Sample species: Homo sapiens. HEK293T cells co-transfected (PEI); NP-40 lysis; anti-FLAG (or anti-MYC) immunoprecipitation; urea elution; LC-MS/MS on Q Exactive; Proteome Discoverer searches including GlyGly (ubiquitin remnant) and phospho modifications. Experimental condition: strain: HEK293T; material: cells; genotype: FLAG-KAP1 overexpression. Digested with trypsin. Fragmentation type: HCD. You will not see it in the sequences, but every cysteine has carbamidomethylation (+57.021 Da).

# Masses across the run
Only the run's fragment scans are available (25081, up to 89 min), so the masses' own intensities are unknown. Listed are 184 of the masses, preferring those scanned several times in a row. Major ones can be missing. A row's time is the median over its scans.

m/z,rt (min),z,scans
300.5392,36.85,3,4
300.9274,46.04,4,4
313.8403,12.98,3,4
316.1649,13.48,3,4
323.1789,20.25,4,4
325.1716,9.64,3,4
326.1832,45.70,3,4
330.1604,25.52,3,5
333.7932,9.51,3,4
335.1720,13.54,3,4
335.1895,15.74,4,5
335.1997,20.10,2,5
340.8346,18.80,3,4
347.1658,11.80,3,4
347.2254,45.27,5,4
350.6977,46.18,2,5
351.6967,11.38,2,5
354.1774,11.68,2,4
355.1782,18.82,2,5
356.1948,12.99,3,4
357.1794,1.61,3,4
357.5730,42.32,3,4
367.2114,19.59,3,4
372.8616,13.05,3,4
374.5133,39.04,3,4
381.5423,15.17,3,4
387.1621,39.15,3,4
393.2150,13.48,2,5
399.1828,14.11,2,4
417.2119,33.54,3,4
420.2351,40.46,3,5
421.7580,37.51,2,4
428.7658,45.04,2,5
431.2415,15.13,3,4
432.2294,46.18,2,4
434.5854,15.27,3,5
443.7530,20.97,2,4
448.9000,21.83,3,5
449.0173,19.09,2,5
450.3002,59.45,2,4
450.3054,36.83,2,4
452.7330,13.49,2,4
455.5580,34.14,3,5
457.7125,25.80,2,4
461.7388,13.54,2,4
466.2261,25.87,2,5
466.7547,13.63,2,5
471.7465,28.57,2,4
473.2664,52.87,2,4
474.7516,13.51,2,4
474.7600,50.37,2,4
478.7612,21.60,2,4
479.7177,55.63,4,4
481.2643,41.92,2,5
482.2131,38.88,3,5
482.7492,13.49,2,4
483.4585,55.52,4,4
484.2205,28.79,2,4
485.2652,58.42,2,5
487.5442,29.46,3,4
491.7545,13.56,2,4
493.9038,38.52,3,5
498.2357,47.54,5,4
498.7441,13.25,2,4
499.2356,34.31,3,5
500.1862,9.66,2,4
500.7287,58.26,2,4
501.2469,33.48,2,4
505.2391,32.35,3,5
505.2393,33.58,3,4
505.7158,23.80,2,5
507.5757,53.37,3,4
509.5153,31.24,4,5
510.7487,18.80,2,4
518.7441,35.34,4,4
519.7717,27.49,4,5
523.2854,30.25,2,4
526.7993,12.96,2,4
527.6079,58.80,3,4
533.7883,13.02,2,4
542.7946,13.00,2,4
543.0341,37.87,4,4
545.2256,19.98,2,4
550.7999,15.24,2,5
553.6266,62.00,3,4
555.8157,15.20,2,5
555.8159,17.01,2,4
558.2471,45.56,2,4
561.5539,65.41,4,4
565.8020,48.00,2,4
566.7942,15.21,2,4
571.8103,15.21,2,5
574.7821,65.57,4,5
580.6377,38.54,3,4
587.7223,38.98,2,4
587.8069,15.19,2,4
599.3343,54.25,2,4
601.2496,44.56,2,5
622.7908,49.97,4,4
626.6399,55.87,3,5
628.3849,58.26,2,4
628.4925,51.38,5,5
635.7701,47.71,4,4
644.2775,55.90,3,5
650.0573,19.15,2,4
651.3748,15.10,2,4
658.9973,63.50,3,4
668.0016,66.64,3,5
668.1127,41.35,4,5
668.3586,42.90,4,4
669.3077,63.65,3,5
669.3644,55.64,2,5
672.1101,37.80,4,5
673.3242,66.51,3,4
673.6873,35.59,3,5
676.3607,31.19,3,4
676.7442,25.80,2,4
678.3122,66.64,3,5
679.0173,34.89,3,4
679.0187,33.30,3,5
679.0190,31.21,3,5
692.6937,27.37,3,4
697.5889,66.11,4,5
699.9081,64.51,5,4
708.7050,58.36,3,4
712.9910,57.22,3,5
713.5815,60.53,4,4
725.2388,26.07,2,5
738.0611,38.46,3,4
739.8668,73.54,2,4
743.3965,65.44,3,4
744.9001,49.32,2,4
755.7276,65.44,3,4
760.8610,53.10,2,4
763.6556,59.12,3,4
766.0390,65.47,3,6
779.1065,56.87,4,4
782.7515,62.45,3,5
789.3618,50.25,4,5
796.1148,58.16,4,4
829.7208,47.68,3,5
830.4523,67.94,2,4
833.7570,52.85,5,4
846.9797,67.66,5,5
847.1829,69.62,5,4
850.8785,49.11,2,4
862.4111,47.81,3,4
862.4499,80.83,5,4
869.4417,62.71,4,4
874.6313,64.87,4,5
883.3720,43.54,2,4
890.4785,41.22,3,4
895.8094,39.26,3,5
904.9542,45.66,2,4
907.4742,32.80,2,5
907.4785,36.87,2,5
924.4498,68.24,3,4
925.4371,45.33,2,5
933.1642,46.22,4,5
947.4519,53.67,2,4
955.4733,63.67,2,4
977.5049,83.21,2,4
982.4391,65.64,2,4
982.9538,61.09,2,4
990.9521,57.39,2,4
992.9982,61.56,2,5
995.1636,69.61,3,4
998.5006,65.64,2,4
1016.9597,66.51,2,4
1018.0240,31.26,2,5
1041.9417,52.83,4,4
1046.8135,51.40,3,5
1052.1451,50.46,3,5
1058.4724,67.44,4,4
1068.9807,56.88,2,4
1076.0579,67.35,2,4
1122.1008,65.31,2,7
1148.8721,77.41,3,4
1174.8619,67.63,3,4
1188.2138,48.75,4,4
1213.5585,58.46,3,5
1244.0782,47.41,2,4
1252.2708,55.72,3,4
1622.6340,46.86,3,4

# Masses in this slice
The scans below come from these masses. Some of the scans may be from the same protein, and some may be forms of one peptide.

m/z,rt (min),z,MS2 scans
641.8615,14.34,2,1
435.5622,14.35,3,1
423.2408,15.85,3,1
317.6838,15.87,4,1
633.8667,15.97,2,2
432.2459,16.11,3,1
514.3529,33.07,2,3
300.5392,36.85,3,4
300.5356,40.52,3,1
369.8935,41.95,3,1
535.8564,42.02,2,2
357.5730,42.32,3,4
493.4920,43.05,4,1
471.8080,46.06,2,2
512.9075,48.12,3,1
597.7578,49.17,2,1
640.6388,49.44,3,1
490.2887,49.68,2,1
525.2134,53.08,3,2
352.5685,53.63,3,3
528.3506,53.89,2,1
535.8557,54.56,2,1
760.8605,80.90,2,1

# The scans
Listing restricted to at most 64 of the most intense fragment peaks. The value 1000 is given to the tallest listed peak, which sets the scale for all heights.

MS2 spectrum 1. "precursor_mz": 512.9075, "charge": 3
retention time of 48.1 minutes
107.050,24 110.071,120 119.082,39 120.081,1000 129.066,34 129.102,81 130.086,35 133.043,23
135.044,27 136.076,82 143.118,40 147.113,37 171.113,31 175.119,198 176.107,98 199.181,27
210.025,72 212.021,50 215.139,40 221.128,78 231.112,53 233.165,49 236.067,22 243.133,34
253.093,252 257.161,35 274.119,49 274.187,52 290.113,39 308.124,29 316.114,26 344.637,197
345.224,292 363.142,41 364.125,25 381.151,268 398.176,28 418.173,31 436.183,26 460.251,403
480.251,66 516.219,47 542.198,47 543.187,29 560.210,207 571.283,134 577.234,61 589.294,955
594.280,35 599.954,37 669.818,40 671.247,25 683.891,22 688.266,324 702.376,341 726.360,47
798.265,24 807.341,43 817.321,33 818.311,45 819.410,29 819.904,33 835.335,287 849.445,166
Assignments: none
Hits: unidentified

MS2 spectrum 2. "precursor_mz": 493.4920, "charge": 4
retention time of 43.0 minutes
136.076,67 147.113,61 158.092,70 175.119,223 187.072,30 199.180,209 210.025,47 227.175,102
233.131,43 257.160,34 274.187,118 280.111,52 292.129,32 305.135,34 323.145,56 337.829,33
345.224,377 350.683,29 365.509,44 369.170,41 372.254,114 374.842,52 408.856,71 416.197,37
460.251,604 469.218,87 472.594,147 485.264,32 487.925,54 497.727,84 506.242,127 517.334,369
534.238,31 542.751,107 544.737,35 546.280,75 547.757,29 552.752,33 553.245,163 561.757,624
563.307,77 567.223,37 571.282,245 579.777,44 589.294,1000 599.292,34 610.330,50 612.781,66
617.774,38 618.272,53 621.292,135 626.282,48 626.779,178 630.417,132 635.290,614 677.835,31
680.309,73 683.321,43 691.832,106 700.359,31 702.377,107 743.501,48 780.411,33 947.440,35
Assignments: 136.076 -> imm(Y), 158.092 -> a2+, 175.119 -> y1+, 187.072 -> DA internal, 257.160 -> y2-NH3+, 274.187 -> y2+, 292.129 -> QY internal, 305.135 -> b3-H2O+, 323.145 -> b3+, 345.224 -> y3+, 374.842 -> b9+++, 416.197 -> b7++, 460.251 -> y4+, 497.727 -> b8++, 552.752 -> b9-H2O++, 553.245 -> b9-NH3++, 561.757 -> b9++, 571.282 -> y5-H2O+, 589.294 -> y5+, 626.282 -> b10-H2O++, 626.779 -> b10-NH3++, 635.290 -> b10++, 683.321 -> b11-NH3++, 691.832 -> b11++, 702.377 -> y6+
Hits:
1. NAHKDHQYQFLEDAVR: 0.99
Protein: Transcription intermediary factor 1-beta (TRIM28, Q13263)

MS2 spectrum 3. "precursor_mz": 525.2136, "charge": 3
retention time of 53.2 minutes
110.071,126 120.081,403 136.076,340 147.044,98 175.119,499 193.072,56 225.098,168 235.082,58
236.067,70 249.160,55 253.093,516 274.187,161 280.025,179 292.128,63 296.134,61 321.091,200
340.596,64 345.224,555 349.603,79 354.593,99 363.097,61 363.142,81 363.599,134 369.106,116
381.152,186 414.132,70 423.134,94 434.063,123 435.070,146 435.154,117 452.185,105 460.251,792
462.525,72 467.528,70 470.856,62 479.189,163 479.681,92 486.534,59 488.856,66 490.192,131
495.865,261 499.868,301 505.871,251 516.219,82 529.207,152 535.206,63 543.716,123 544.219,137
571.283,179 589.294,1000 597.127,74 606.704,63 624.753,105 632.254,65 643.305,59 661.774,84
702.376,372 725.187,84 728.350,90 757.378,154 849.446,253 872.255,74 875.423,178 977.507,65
Against scan 2, the neutral mass is about 397.32 Da lighter. Recurring here: scan 2's y1+, y2+, y3+, y4+, y5+ and y6+. Moved by the same mass, divided by the ion's charge: scan 2's b9++ to 363.097 (b5++ here).
Assignments: 110.071 -> imm(H), 120.081 -> imm(F), 136.076 -> imm(Y), 175.119 -> y1+, 274.187 -> y2+, 292.128 -> QY internal, 345.224 -> y3+, 363.097 -> b5++, 434.063 -> b3+, 460.251 -> y4+, 571.283 -> y5-H2O+, 589.294 -> y5+, 597.127 -> b4+, 702.376 -> y6+, 725.187 -> b5+, 849.446 -> y7+, 872.255 -> b6+, 977.507 -> y8+
Hits:
1. DHQYQFLEDAVR and an iron(III) ion in place of three protons (+52.911 Da), position not fixed by the fragments: 0.90
Protein: Transcription intermediary factor 1-beta (TRIM28, Q13263)

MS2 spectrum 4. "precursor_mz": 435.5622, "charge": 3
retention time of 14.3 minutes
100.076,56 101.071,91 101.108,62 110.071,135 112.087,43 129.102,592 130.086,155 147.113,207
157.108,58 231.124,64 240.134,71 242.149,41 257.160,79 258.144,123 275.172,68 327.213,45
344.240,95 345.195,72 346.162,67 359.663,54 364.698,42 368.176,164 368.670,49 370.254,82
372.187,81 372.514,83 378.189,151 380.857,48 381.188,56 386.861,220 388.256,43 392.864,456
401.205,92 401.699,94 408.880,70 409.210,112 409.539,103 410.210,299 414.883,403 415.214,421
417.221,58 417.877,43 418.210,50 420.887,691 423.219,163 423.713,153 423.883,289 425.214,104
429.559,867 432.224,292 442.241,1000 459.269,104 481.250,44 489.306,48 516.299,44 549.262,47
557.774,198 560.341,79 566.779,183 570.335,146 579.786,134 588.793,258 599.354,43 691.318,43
Assignments: none
Hits: unidentified

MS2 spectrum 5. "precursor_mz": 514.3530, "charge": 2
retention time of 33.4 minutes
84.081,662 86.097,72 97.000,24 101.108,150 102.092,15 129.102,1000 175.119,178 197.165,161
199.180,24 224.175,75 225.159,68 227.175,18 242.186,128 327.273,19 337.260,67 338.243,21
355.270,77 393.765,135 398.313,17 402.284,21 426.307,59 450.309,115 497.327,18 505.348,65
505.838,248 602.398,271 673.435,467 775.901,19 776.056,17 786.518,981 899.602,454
Assignments: 84.081 -> imm(K-NH3), 86.097 -> imm(L/I), 101.108 -> a1+, 175.119 -> y1+, 199.180 -> LL-CO internal, 224.175 -> b2-H2O+, 225.159 -> b2-NH3+, 227.175 -> LL internal, 242.186 -> b2+, 327.273 -> a3+, 337.260 -> b3-H2O+, 338.243 -> b3-NH3+, 355.270 -> b3+, 393.765 -> y7++, 398.313 -> a4+, 402.284 -> y3+, 426.307 -> b4+, 450.309 -> y8++, 505.348 -> p-H2O++, 505.838 -> p-NH3++, 602.398 -> y5+, 673.435 -> y6+, 786.518 -> y7+, 899.602 -> y8+
Hits:
1. KLLASLVKR: 0.99
Protein: Transcription intermediary factor 1-beta (TRIM28, Q13263)

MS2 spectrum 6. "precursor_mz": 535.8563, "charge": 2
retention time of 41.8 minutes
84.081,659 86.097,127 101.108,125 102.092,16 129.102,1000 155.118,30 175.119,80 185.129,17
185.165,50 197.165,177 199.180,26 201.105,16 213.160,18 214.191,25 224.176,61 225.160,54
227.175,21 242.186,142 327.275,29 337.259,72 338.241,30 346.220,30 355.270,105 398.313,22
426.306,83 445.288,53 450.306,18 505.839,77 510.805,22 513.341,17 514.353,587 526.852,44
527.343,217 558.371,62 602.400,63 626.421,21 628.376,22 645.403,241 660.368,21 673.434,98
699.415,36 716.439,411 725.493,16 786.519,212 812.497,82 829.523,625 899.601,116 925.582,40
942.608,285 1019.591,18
Relative to scan 5, the neutral mass is about 43.01 Da heavier. Shared peaks include scan 5's b2+, b3+, b4+ and y1+. Moved by the same mass: scan 5's y3+ to 445.288, y5+ to 645.403, y6+ to 716.439, y7+ to 829.523, y8+ to 942.608.
Assignments: 84.081 -> imm(K-NH3), 86.097 -> imm(L/I), 101.108 -> a1+, 175.119 -> y1+, 185.129 -> LA internal, 185.165 -> LV-CO internal, 199.180 -> LL-CO internal, 213.160 -> LV internal, 214.191 -> a2+, 224.176 -> b2-H2O+, 225.160 -> b2-NH3+, 227.175 -> LL internal, 242.186 -> b2+, 327.275 -> a3+, 337.259 -> b3-H2O+, 338.241 -> b3-NH3+, 346.220 -> y2+, 355.270 -> b3+, 398.313 -> a4+, 426.306 -> b4+, 445.288 -> y3+, 513.341 -> b5+, 526.852 -> p-H2O++, 527.343 -> p-NH3++, 558.371 -> y4+, 626.421 -> b6+, 628.376 -> y5-NH3+, 645.403 -> y5+, 699.415 -> y6-NH3+, 716.439 -> y6+, 725.493 -> b7+, 812.497 -> y7-NH3+, 829.523 -> y7+, 925.582 -> y8-NH3+, 942.608 -> y8+
Hits:
1. KLLASLVK[Carbamyl]R: 0.90
Protein: Transcription intermediary factor 1-beta (TRIM28, Q13263)

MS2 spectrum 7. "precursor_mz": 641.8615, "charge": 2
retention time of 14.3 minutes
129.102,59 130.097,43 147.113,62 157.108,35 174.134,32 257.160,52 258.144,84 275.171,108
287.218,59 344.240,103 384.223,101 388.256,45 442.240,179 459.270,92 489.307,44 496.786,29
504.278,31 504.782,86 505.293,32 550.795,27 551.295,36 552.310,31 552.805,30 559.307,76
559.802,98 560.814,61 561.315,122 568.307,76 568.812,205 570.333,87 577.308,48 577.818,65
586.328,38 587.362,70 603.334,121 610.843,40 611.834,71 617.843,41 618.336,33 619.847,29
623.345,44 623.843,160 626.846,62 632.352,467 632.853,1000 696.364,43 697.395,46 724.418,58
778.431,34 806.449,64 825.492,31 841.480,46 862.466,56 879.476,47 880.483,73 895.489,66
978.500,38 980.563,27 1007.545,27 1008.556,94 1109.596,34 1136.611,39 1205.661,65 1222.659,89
Assignments: 129.102 -> y1-H2O+, 147.113 -> y1+, 257.160 -> y2-H2O+, 258.144 -> y2-NH3+, 275.171 -> y2+, 388.256 -> y3+, 442.240 -> b4+, 489.307 -> y4+, 504.782 -> b9++, 559.802 -> b10-H2O++, 568.812 -> b10++, 570.333 -> b5+, 632.853 -> p-H2O++, 696.364 -> y6-NH3+, 841.480 -> y7+, 980.563 -> a9+, 1008.556 -> b9+, 1109.596 -> y10-NH3+, 1136.611 -> b10+
Hits:
1. RLGDKH[Oxidation]ATLQK: 0.30
Protein: Transcription intermediary factor 1-beta (TRIM28, Q13263), if the peptide is right

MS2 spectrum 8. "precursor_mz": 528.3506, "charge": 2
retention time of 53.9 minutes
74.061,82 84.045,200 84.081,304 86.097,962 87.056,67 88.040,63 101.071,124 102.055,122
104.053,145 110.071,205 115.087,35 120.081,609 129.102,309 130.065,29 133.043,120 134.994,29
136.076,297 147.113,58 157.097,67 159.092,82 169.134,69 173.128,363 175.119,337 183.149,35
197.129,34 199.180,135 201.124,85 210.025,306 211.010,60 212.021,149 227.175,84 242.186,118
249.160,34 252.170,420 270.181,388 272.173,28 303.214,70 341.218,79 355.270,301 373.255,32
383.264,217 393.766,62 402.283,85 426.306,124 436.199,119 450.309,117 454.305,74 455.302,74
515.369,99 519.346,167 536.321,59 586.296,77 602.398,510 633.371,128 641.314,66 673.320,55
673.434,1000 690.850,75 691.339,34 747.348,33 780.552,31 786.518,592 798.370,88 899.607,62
Relative to scan 5, the neutral mass is about 28.00 Da heavier. The peaks in common include that scan's y1+, y3+, y5+, y6+, y7+, y7++, y8+ and y8++. Shifted by that mass: that scan's b2+ to 270.181, b3+ to 383.264, b4+ to 454.305.
Assignments: 84.081 -> imm(K-NH3), 86.097 -> imm(L/I), 129.102 -> a1+, 173.128 -> SL-CO internal, 175.119 -> y1+, 199.180 -> LL-CO internal, 201.124 -> SL internal, 227.175 -> LL internal, 242.186 -> a2+, 252.170 -> b2-H2O+, 270.181 -> b2+, 303.214 -> y2+, 355.270 -> a3+, 383.264 -> b3+, 393.766 -> y7++, 402.283 -> y3+, 426.306 -> a4+, 450.309 -> y8++, 454.305 -> b4+, 515.369 -> y4+, 519.346 -> p-H2O++, 602.398 -> y5+, 673.434 -> y6+, 786.518 -> y7+, 899.607 -> y8+
Hits:
1. K[Formyl]LLASLVKR: 0.90
Protein: Transcription intermediary factor 1-beta (TRIM28, Q13263)

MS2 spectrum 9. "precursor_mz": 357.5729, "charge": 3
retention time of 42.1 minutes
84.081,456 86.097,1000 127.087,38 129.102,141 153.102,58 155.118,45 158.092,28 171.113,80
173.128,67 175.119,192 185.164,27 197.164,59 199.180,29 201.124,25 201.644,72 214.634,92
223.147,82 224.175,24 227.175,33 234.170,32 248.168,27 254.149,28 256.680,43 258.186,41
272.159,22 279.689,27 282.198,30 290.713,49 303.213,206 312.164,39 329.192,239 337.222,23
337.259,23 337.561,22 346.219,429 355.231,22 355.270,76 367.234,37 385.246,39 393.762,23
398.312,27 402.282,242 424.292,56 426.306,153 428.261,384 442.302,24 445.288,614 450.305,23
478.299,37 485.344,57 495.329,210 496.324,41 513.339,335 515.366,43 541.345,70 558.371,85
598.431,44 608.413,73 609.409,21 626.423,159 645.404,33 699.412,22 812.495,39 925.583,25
Same neutral mass as scan 6, at another charge and at about the same time. The peaks in common include scan 6's b4+, b5+, b6+, y1+, y2+, y3+, y4+ and y5+.
Assignments: 84.081 -> imm(K-NH3), 86.097 -> imm(L/I), 158.092 -> y1-NH3+, 173.128 -> SL-CO internal, 175.119 -> y1+, 199.180 -> LL-CO internal, 201.124 -> SL internal, 214.634 -> y3-NH3++, 223.147 -> y3++, 224.175 -> b2-H2O+, 227.175 -> LL internal, 248.168 -> b5-H2O++, 254.149 -> LAS-H2O internal, 272.159 -> LAS internal, 279.689 -> y4++, 329.192 -> y2-NH3+, 337.259 -> b3-H2O+, 346.219 -> y2+, 355.270 -> b3+, 385.246 -> LLAS internal, 398.312 -> a4+, 426.306 -> b4+, 428.261 -> y3-NH3+, 445.288 -> y3+, 485.344 -> a5+, 495.329 -> b5-H2O+, 513.339 -> b5+, 541.345 -> y4-NH3+, 558.371 -> y4+, 598.431 -> a6+, 608.413 -> b6-H2O+, 626.423 -> b6+, 645.404 -> y5+, 699.412 -> y6-NH3+, 812.495 -> y7-NH3+, 925.583 -> y8-NH3+
Hits:
1. KLLASLVK[Carbamyl]R: 0.90
Protein: Transcription intermediary factor 1-beta (TRIM28, Q13263)

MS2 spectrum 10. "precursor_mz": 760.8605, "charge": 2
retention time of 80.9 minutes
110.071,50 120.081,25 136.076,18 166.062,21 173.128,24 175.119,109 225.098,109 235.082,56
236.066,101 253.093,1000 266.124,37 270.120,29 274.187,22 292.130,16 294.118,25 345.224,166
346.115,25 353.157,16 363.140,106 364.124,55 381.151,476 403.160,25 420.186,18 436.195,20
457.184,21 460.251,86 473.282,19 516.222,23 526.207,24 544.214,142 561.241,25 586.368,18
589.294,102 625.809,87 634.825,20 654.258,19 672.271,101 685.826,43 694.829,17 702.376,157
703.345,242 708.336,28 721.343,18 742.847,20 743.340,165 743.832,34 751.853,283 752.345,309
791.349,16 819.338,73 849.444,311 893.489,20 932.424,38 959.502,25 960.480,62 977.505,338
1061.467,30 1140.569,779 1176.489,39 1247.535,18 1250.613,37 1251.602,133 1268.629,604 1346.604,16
Compared with scan 3, this peptide measures about 52.91 Da lighter. Recurring here: that scan's y1+, y2+, y3+, y4+, y5+, y6+, y7+ and y8+. Shifted by that mass: scan 3's b3+ to 381.151, b4+ to 544.214, b5+ to 672.271, b6+ to 819.338.
Assignments: 110.071 -> imm(H), 120.081 -> imm(F), 136.076 -> imm(Y), 175.119 -> y1+, 225.098 -> a2+, 235.082 -> b2-H2O+, 253.093 -> b2+, 266.124 -> HQ internal, 274.187 -> y2+, 292.130 -> QY internal, 345.224 -> y3+, 353.157 -> a3+, 363.140 -> b3-H2O+, 364.124 -> b3-NH3+, 381.151 -> b3+, 420.186 -> QYQ internal, 460.251 -> y4+, 516.222 -> a4+, 526.207 -> b4-H2O+, 544.214 -> b4+, 589.294 -> y5+, 625.809 -> y10-H2O++, 654.258 -> b5-H2O+, 672.271 -> b5+, 694.829 -> y11-NH3++, 702.376 -> y6+, 703.345 -> y11++, 751.853 -> p-H2O++, 752.345 -> p-NH3++, 791.349 -> a6+, 819.338 -> b6+, 849.444 -> y7+, 932.424 -> b7+, 960.480 -> y8-NH3+, 977.505 -> y8+, 1061.467 -> b8+, 1140.569 -> y9+, 1176.489 -> b9+, 1247.535 -> b10+, 1250.613 -> y10-H2O+, 1251.602 -> y10-NH3+, 1268.629 -> y10+, 1346.604 -> b11+
Hits:
1. DHQYQFLEDAVR: 0.99
Protein: Transcription intermediary factor 1-beta (TRIM28, Q13263)

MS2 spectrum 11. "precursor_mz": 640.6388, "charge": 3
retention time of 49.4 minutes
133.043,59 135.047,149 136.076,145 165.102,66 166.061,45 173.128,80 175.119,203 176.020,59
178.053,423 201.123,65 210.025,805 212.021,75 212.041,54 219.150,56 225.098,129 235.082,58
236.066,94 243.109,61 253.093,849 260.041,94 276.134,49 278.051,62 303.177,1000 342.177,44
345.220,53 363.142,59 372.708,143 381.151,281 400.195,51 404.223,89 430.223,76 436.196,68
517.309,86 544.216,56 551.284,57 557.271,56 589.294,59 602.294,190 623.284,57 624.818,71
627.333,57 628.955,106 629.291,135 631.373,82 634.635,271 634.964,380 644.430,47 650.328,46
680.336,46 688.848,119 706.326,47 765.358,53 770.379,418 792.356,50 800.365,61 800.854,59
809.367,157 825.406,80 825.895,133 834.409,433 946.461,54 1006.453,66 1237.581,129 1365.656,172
Compared with scan 10, this peptide measures about 399.19 Da heavier. The peaks in common include scan 10's b2+, b3+, b4+ and y1+.
Assignments: 136.076 -> imm(Y), 175.119 -> y1+, 225.098 -> a2+, 235.082 -> b2-H2O+, 253.093 -> b2+, 276.134 -> QF internal, 303.177 -> y2+, 363.142 -> b3-H2O+, 372.708 -> y6++, 381.151 -> b3+, 400.195 -> y3-H2O+, 430.223 -> y7++, 544.216 -> b4+, 551.284 -> y9++, 602.294 -> y14+++, 624.818 -> y10++, 634.635 -> p-H2O+++, 634.964 -> p-NH3+++, 680.336 -> y11-NH3++, 688.848 -> y11++, 770.379 -> y12++, 800.365 -> b13-H2O++, 800.854 -> b13-NH3++, 809.367 -> b13++, 825.406 -> y13-H2O++, 825.895 -> y13-NH3++, 834.409 -> y13++
Hits:
1. DHQYQFLEDAVRN[Deamidated]QR: 0.99
Protein: Transcription intermediary factor 1-beta (TRIM28, Q13263)

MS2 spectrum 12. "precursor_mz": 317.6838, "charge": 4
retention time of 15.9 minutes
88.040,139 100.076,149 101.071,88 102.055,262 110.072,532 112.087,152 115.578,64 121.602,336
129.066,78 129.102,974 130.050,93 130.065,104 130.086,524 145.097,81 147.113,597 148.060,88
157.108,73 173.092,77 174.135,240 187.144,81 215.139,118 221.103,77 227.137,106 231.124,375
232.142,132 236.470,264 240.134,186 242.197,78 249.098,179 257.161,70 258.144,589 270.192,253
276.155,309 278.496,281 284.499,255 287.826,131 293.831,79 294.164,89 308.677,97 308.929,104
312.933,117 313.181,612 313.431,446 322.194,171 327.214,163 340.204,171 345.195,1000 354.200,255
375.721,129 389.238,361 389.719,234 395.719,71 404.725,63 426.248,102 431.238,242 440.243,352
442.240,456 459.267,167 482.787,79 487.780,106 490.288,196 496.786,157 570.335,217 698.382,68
Assignments: 88.040 -> imm(D), 110.072 -> imm(H), 112.087 -> imm(R-NH3), 129.102 -> y1-H2O+, 130.086 -> y1-NH3+, 145.097 -> AT-CO internal, 147.113 -> y1+, 173.092 -> AT internal, 187.144 -> TL-CO internal, 215.139 -> TL internal, 236.470 -> b6+++, 242.197 -> a2+, 258.144 -> y2-H2O+, 270.192 -> b2+, 276.155 -> y2+, 293.831 -> b8+++, 294.164 -> b8+++ iso1, 313.181 -> p-H2O++++, 313.431 -> p-H2O++++ iso1, 327.214 -> b3+, 345.195 -> b6-H2O++, 354.200 -> b6++, 389.238 -> y3+, 389.719 -> b7++, 431.238 -> b8-H2O++, 440.243 -> b8++, 442.240 -> b4+, 487.780 -> b9-H2O++, 490.288 -> y4+, 496.786 -> b9++, 570.335 -> b5+, 698.382 -> y6+
Hits:
1. RLGDKHATLQ[Deamidated]K: 0.99
Protein: Transcription intermediary factor 1-beta (TRIM28, Q13263)

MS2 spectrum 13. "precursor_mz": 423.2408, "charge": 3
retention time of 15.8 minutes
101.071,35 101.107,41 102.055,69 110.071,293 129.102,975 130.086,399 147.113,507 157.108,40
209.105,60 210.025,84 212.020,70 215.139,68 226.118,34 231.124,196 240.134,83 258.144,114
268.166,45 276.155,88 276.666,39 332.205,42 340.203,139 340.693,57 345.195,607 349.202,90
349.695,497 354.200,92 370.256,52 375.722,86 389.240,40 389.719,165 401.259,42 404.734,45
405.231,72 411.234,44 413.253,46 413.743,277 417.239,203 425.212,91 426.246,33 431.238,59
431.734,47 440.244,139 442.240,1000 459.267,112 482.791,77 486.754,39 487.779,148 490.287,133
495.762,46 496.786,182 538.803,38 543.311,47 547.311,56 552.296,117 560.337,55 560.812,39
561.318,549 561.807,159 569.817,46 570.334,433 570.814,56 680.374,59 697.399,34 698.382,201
Same neutral mass as scan 12, in a different charge state and at about the same time. The peaks in common include that scan's b7++, b8++, b9++, y1+, y2+, y3+, y4+ and y6+.
Assignments: 101.107 -> imm(K), 110.071 -> imm(H), 129.102 -> y1-H2O+, 130.086 -> y1-NH3+, 147.113 -> y1+, 209.105 -> HA internal, 215.139 -> TL internal, 258.144 -> y2-H2O+, 276.155 -> y2+, 276.666 -> b5-H2O++, 340.693 -> y6-H2O++, 345.195 -> b6-H2O++, 349.695 -> y6++, 354.200 -> b6++, 389.240 -> y3+, 389.719 -> b7++, 404.734 -> y7-H2O++, 405.231 -> y7-NH3++, 413.743 -> y7++, 417.239 -> p-H2O+++, 425.212 -> b4-NH3+, 431.238 -> b8-H2O++, 431.734 -> b8-NH3++, 440.244 -> b8++, 442.240 -> b4+, 487.779 -> b9-H2O++, 490.287 -> y4+, 496.786 -> b9++, 543.311 -> y5-H2O+, 552.296 -> b10-H2O++, 561.318 -> y5+, 570.334 -> b5+, 680.374 -> y6-H2O+, 698.382 -> y6+
Hits:
1. RLGDKHATLQ[Deamidated]K: 0.99
Protein: Transcription intermediary factor 1-beta (TRIM28, Q13263)

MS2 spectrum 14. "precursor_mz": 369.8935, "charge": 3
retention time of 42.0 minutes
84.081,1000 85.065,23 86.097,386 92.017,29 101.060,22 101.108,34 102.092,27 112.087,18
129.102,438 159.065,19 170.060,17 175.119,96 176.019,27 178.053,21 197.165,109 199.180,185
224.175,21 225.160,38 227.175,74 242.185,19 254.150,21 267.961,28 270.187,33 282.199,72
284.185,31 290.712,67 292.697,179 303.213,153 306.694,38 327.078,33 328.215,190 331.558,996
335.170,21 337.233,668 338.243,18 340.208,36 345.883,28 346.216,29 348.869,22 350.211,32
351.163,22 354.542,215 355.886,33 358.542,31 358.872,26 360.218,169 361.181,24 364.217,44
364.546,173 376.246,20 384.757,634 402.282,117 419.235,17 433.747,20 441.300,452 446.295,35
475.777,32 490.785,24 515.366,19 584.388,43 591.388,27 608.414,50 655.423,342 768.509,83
Compared with scan 5, the neutral mass is about 79.97 Da heavier. The peaks in common include that scan's b2+, y1+ and y3+. Moved by the same mass, divided by the ion's charge: scan 5's y7++ to 433.747.
Assignments: 84.081 -> imm(K-NH3), 86.097 -> imm(L/I), 101.108 -> a1+, 112.087 -> imm(R-NH3), 175.119 -> y1+, 199.180 -> LL-CO internal, 224.175 -> b2-H2O+, 225.160 -> b2-NH3+, 227.175 -> LL internal, 242.185 -> b2+, 292.697 -> y5-H3PO4++, 303.213 -> y2+, 328.215 -> y6-H3PO4++, 337.233 -> p-H3PO4+++, 338.243 -> b3-NH3+, 364.217 -> p-NH3+++, 384.757 -> y7-H3PO4++, 402.282 -> y3+, 433.747 -> y7++, 441.300 -> y8-H3PO4++, 515.366 -> y4+, 584.388 -> y5-H3PO4+, 608.414 -> b6-H3PO4+, 655.423 -> y6-H3PO4+, 768.509 -> y7-H3PO4+
Hits:
1. KLLAS[Phospho]LVKR: 0.99
Protein: Transcription intermediary factor 1-beta (TRIM28, Q13263)

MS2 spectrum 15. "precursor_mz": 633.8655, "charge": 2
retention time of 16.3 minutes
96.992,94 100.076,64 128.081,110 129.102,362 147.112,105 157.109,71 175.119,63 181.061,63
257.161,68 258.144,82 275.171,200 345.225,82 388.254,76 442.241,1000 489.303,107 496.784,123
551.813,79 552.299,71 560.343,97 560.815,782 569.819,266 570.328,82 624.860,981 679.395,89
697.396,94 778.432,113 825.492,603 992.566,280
Against scan 13, the neutral mass is about 0.98 Da lighter. Recurring here: scan 13's b4+, b5+, b9++ and y1+. Moved by the same mass: scan 13's y2+ to 275.171, y3+ to 388.254, y4+ to 489.303, y5+ to 560.343, y6+ to 697.396.
Assignments: 129.102 -> y1-H2O+, 147.112 -> y1+, 257.161 -> y2-H2O+, 258.144 -> y2-NH3+, 275.171 -> y2+, 388.254 -> y3+, 442.241 -> b4+, 489.303 -> y4+, 496.784 -> b9++, 551.813 -> b10-H2O++, 552.299 -> b10-NH3++, 560.343 -> y5+, 560.815 -> b10++, 570.328 -> b5+, 624.860 -> p-H2O++, 679.395 -> y6-H2O+, 697.396 -> y6+, 778.432 -> b7+, 825.492 -> y7+, 992.566 -> b9+
Hits:
1. RLGDKHATLQK: 0.99
Protein: Transcription intermediary factor 1-beta (TRIM28, Q13263)

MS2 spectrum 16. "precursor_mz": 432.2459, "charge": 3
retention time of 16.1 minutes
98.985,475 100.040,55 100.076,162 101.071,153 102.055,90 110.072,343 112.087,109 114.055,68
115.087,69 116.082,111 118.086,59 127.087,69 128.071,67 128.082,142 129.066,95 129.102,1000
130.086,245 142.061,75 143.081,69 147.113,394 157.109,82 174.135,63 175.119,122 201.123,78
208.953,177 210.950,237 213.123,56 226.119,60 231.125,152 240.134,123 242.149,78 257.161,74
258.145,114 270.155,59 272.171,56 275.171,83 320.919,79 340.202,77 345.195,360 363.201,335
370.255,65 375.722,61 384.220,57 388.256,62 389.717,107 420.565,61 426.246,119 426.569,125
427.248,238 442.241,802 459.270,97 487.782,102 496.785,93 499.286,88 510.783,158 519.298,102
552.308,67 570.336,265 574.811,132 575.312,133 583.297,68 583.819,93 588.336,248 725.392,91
Against scan 15, this peptide measures about 28.00 Da heavier. The peaks in common include scan 15's b4+, b5+, y1+, y2+ and y3+. Moved by the same mass, divided by the ion's charge: that scan's b9++ to 510.783, b10++ to 574.811, y5+ to 588.336, y6+ to 725.392.
Assignments: 101.071 -> imm(Q), 110.072 -> imm(H), 112.087 -> imm(R-NH3), 127.087 -> b2-NH3++, 129.102 -> y1-H2O+, 130.086 -> y1-NH3+, 147.113 -> y1+, 242.149 -> LQ internal, 257.161 -> y2-H2O+, 258.145 -> y2-NH3+, 275.171 -> y2+, 345.195 -> b6-H2O++, 363.201 -> y6++, 388.256 -> y3+, 389.717 -> b7++, 426.246 -> p-H2O+++, 426.569 -> p-NH3+++, 427.248 -> y7++, 442.241 -> b4+, 499.286 -> y4-H2O+, 510.783 -> b9++, 570.336 -> b5+, 574.811 -> b10++, 575.312 -> b10++ iso1, 588.336 -> y5+, 725.392 -> y6+
Hits:
1. RLGDKHAT[Formyl]LQK: 0.90
Protein: Transcription intermediary factor 1-beta (TRIM28, Q13263)

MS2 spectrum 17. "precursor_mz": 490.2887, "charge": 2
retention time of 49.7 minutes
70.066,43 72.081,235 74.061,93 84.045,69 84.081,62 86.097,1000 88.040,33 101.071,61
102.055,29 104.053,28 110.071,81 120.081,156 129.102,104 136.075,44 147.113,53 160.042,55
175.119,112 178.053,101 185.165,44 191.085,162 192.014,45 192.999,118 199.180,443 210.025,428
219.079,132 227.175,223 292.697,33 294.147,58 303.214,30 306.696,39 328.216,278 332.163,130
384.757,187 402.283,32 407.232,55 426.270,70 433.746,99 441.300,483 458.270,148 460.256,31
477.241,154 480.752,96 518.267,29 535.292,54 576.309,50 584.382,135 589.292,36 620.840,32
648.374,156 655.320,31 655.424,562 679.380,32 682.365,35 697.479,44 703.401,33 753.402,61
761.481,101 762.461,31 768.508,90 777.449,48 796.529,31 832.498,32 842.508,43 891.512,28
Relative to scan 14, this peptide measures about 128.10 Da lighter. Recurring here: that scan's y1+, y2+, y3+ and y7++.
Assignments: 72.081 -> imm(V), 84.081 -> imm(K-NH3), 86.097 -> imm(L/I), 175.119 -> y1+, 199.180 -> a2+, 227.175 -> b2+, 292.697 -> y5-H3PO4++, 303.214 -> y2+, 328.216 -> y6-H3PO4++, 384.757 -> y7-H3PO4++, 402.283 -> y3+, 433.746 -> y7++, 441.300 -> p-H3PO4++, 584.382 -> y5-H3PO4+, 655.424 -> y6-H3PO4+, 682.365 -> y5+, 753.402 -> y6+, 768.508 -> y7-H3PO4+
Hits:
1. LLAS[Phospho]LVKR: 0.98
Protein: Transcription intermediary factor 1-beta (TRIM28, Q13263)

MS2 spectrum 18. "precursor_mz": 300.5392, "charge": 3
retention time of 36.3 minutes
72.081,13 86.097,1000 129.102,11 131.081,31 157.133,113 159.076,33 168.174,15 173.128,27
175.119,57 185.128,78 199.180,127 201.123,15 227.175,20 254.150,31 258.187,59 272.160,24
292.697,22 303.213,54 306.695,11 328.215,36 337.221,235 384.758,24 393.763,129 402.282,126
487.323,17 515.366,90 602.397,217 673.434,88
Compared with scan 17, the neutral mass is about 79.97 Da lighter. Recurring here: scan 17's b2+, y1+, y2+ and y3+. Shifted by that mass, divided by the ion's charge: scan 17's y5+ to 602.397, y6+ to 673.434, y7++ to 393.763.
Assignments: 72.081 -> imm(V), 86.097 -> imm(L/I), 131.081 -> AS-CO internal, 157.133 -> LA-CO internal, 159.076 -> AS internal, 173.128 -> SL-CO internal, 175.119 -> y1+, 185.128 -> LA internal, 199.180 -> a2+, 201.123 -> SL internal, 227.175 -> b2+, 254.150 -> LAS-H2O internal, 258.187 -> y4++, 272.160 -> LAS internal, 292.697 -> y5-H2O++, 303.213 -> y2+, 328.215 -> y6-H2O++, 337.221 -> y6++, 384.758 -> y7-H2O++, 393.763 -> y7++, 402.282 -> y3+, 515.366 -> y4+, 602.397 -> y5+, 673.434 -> y6+
Hits:
1. LLASLVKR: 0.99
Protein: Transcription intermediary factor 1-beta (TRIM28, Q13263)

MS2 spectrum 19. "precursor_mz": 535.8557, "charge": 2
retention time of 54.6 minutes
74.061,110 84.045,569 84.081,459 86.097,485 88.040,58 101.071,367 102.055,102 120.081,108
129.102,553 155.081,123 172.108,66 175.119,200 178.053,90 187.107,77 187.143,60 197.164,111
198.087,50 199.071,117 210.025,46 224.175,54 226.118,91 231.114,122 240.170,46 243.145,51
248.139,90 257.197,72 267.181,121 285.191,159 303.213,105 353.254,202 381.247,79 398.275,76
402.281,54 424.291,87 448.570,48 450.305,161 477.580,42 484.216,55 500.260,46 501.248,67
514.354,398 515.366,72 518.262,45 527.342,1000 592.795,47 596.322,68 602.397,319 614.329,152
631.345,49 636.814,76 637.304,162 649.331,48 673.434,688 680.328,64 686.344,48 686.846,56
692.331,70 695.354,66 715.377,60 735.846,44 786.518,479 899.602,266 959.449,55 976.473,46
Against scan 5, the neutral mass is about 43.01 Da heavier. The peaks in common include scan 5's y1+, y3+, y5+, y6+, y7+, y8+ and y8++. Moved by the same mass: that scan's b2+ to 285.191, b3+ to 398.275.
Assignments: 84.081 -> imm(K-NH3), 86.097 -> imm(L/I), 172.108 -> b1+, 175.119 -> y1+, 257.197 -> a2+, 267.181 -> b2-H2O+, 285.191 -> b2+, 303.213 -> y2+, 381.247 -> b3-NH3+, 398.275 -> b3+, 402.281 -> y3+, 450.305 -> y8++, 515.366 -> y4+, 527.342 -> p-NH3++, 602.397 -> y5+, 673.434 -> y6+, 786.518 -> y7+, 899.602 -> y8+
Hits:
1. [Carbamyl]-KLLASLVKR: 0.65
2. K[Carbamyl]LLASLVKR: 0.25
Protein: Transcription intermediary factor 1-beta (TRIM28, Q13263)

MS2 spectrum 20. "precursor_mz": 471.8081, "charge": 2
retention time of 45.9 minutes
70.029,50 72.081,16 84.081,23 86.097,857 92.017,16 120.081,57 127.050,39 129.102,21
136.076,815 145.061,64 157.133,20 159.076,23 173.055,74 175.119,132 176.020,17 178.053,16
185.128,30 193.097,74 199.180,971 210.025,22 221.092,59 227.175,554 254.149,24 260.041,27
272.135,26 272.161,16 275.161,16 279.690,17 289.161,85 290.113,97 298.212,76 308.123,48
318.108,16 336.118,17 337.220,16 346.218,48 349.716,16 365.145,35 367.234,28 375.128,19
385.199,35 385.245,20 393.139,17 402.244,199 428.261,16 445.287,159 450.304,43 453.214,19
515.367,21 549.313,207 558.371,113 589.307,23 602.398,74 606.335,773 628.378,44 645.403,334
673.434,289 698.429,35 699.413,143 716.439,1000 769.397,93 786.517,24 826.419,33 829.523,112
Compared with scan 18, the neutral mass is about 43.01 Da heavier. Recurring here: that scan's b2+ and y1+. Shifted by that mass, divided by the ion's charge: scan 18's y2+ to 346.218, y3+ to 445.287, y4+ to 558.371, y4++ to 279.690, y5+ to 645.403.
Assignments: 72.081 -> imm(V), 86.097 -> imm(L/I), 157.133 -> LA-CO internal, 159.076 -> AS internal, 175.119 -> y1+, 185.128 -> LA internal, 199.180 -> a2+, 227.175 -> b2+, 254.149 -> LAS-H2O internal, 272.161 -> LAS internal, 279.690 -> y4++, 298.212 -> b3+, 346.218 -> y2+, 349.716 -> y6-H2O++, 367.234 -> b4-H2O+, 385.245 -> b4+, 428.261 -> y3-NH3+, 445.287 -> y3+, 558.371 -> y4+, 628.378 -> y5-NH3+, 645.403 -> y5+, 698.429 -> y6-H2O+, 699.413 -> y6-NH3+, 716.439 -> y6+, 829.523 -> y7+
Hits:
1. LLASLVK[Carbamyl]R: 0.90
Protein: Transcription intermediary factor 1-beta (TRIM28, Q13263)

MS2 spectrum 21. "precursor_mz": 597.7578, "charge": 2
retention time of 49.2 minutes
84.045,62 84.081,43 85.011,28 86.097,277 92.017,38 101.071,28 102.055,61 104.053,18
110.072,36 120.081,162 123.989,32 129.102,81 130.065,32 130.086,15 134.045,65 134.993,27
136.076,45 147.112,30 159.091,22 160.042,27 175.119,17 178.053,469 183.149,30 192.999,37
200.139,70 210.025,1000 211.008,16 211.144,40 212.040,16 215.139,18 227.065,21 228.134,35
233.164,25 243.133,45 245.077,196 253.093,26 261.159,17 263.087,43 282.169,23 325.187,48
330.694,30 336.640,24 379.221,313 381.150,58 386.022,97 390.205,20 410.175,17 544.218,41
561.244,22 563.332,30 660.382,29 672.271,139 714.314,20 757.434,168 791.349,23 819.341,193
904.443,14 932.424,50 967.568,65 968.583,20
Compared with scan 10, this peptide measures about 326.21 Da lighter. Shared peaks include that scan's b2+, b3+, b4+, b5+, b6+ and b7+. Shifted by that mass: scan 10's y4+ to 134.045 (y1+ here), y5+ to 263.087 (y2+ here).
Assignments: 84.045 -> imm(E-H2O), 86.097 -> imm(L/I), 101.071 -> imm(Q), 102.055 -> imm(E), 110.072 -> imm(H), 120.081 -> imm(F), 134.045 -> y1+, 136.076 -> imm(Y), 245.077 -> y2-H2O+, 253.093 -> b2+, 263.087 -> y2+, 336.640 -> b5++, 381.150 -> b3+, 390.205 -> FLE internal, 410.175 -> b6++, 544.218 -> b4+, 672.271 -> b5+, 791.349 -> a6+, 819.341 -> b6+, 932.424 -> b7+
Hits:
1. DHQYQFLED: 0.99
Protein: Transcription intermediary factor 1-beta (TRIM28, Q13263)

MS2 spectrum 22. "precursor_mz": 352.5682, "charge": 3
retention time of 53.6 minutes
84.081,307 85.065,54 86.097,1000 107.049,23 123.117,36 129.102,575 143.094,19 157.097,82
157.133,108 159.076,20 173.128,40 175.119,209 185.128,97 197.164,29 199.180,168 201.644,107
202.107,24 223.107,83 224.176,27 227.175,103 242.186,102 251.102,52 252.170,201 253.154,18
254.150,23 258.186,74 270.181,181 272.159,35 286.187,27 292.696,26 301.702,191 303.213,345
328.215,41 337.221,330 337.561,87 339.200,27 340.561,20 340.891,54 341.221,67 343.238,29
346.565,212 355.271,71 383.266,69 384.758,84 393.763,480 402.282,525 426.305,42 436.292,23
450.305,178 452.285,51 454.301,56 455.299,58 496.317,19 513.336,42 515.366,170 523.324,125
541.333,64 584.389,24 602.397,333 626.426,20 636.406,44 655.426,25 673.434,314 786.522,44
Same neutral mass as scan 8, at another charge and at about the same time. A modification may sit on another residue here, which would move the fragments between the two sites. Shared peaks include scan 8's y2+, y3+, y4+, y5+, y6+, y7+, y7++ and y8++.
Assignments: 84.081 -> imm(K-NH3), 86.097 -> imm(L/I), 129.102 -> a1+, 157.097 -> b1+, 157.133 -> LA-CO internal, 159.076 -> AS internal, 175.119 -> y1+, 185.128 -> LA internal, 199.180 -> LL-CO internal, 201.644 -> y3++, 227.175 -> LL internal, 242.186 -> a2+, 252.170 -> b2-H2O+, 253.154 -> b2-NH3+, 254.150 -> LAS-H2O internal, 258.186 -> y4++, 270.181 -> b2+, 272.159 -> LAS internal, 286.187 -> y2-NH3+, 292.696 -> y5-H2O++, 301.702 -> y5++, 303.213 -> y2+, 328.215 -> y6-H2O++, 337.221 -> y6++, 346.565 -> p-H2O+++, 355.271 -> a3+, 383.266 -> b3+, 384.758 -> y7-H2O++, 393.763 -> y7++, 402.282 -> y3+, 426.305 -> a4+, 436.292 -> b4-H2O+, 450.305 -> y8++, 454.301 -> b4+, 513.336 -> a5+, 515.366 -> y4+, 523.324 -> b5-H2O+, 541.333 -> b5+, 584.389 -> y5-H2O+, 602.397 -> y5+, 636.406 -> b6-H2O+, 655.426 -> y6-H2O+, 673.434 -> y6+, 786.522 -> y7+
Hits:
1. [Formyl]-KLLASLVKR: 0.85
Protein: Transcription intermediary factor 1-beta (TRIM28, Q13263)

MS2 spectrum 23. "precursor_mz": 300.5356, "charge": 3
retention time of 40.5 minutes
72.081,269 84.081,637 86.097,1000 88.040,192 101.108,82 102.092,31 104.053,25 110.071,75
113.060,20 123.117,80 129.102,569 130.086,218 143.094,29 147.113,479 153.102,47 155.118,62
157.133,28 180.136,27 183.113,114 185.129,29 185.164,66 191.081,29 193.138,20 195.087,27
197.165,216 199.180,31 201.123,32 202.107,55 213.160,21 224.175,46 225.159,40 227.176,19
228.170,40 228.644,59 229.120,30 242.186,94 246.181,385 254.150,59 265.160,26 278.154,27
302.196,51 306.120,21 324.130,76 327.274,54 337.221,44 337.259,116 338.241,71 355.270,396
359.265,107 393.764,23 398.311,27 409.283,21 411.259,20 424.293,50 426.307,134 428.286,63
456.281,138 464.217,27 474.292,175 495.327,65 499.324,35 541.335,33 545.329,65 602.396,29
Compared with scan 22, this peptide measures about 156.10 Da lighter. The peaks in common include scan 22's b5+. Moved by the same mass, divided by the ion's charge: scan 22's y2+ to 147.113 (y1+ here), y3+ to 246.181 (y2+ here), y4+ to 359.265 (y3+ here), y4++ to 180.136 (y3++ here).
Assignments: 72.081 -> imm(V), 84.081 -> imm(K-NH3), 86.097 -> imm(L/I), 101.108 -> a1+, 129.102 -> y1-H2O+, 130.086 -> y1-NH3+, 147.113 -> y1+, 157.133 -> LA-CO internal, 180.136 -> y3++, 185.129 -> LA internal, 185.164 -> LV-CO internal, 199.180 -> LL-CO internal, 201.123 -> S[Formyl]L-CO internal, 213.160 -> LV internal, 224.175 -> b2-H2O+, 225.159 -> b2-NH3+, 227.176 -> LL internal, 228.170 -> y2-H2O+, 228.644 -> y4-H2O++, 229.120 -> S[Formyl]L internal, 242.186 -> b2+, 246.181 -> y2+, 327.274 -> a3+, 337.259 -> b3-H2O+, 338.241 -> b3-NH3+, 355.270 -> b3+, 359.265 -> y3+, 398.311 -> a4+, 409.283 -> b4-NH3+, 426.307 -> b4+, 456.281 -> y4-H2O+, 474.292 -> y4+, 541.335 -> b5+, 545.329 -> y5+
Hits:
1. KLLAS[Formyl]LVK: 0.90
Protein: Transcription intermediary factor 1-beta (TRIM28, Q13263)

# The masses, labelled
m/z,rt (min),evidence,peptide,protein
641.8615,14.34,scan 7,RLGDKH[Oxidation]ATLQK (only a guess),"TRIM28, if the peptide is right"
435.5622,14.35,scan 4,no label,-
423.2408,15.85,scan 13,RLGDKHATLQ[Deamidated]K,TRIM28
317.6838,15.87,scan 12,RLGDKHATLQ[Deamidated]K,TRIM28
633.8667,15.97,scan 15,RLGDKHATLQK,TRIM28
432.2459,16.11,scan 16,RLGDKHAT[Formyl]LQK,TRIM28
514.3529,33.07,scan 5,KLLASLVKR,TRIM28
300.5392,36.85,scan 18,LLASLVKR,TRIM28
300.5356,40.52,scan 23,KLLAS[Formyl]LVK,TRIM28
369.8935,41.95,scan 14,KLLAS[Phospho]LVKR,TRIM28
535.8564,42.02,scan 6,KLLASLVK[Carbamyl]R,TRIM28
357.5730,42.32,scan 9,KLLASLVK[Carbamyl]R,TRIM28
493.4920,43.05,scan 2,NAHKDHQYQFLEDAVR,TRIM28
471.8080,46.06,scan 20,LLASLVK[Carbamyl]R,TRIM28
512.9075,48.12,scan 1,no label,-
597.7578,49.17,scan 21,DHQYQFLED,TRIM28
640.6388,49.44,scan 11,DHQYQFLEDAVRN[Deamidated]QR,TRIM28
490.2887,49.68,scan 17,LLAS[Phospho]LVKR,TRIM28
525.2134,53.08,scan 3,"DHQYQFLEDAVR and an iron(III) ion in place of three protons (+52.911 Da), position not fixed by the fragments",TRIM28
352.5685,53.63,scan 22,[Formyl]-KLLASLVKR,TRIM28
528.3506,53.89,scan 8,K[Formyl]LLASLVKR,TRIM28
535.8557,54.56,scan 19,[Carbamyl]-KLLASLVKR (site uncertain),TRIM28
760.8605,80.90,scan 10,DHQYQFLEDAVR,TRIM28

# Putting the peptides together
- Scans 2, 3, 5, 6, 8, 9, 10, 11, 12, 13, 14, 15, 16, 17, 18, 19, 20, 21, 22 and 23: 8 peptides of Transcription intermediary factor 1-beta (TRIM28, Q13263). These scans cover residues 235-272 of its 835 residues. Scan 7 may belong here too.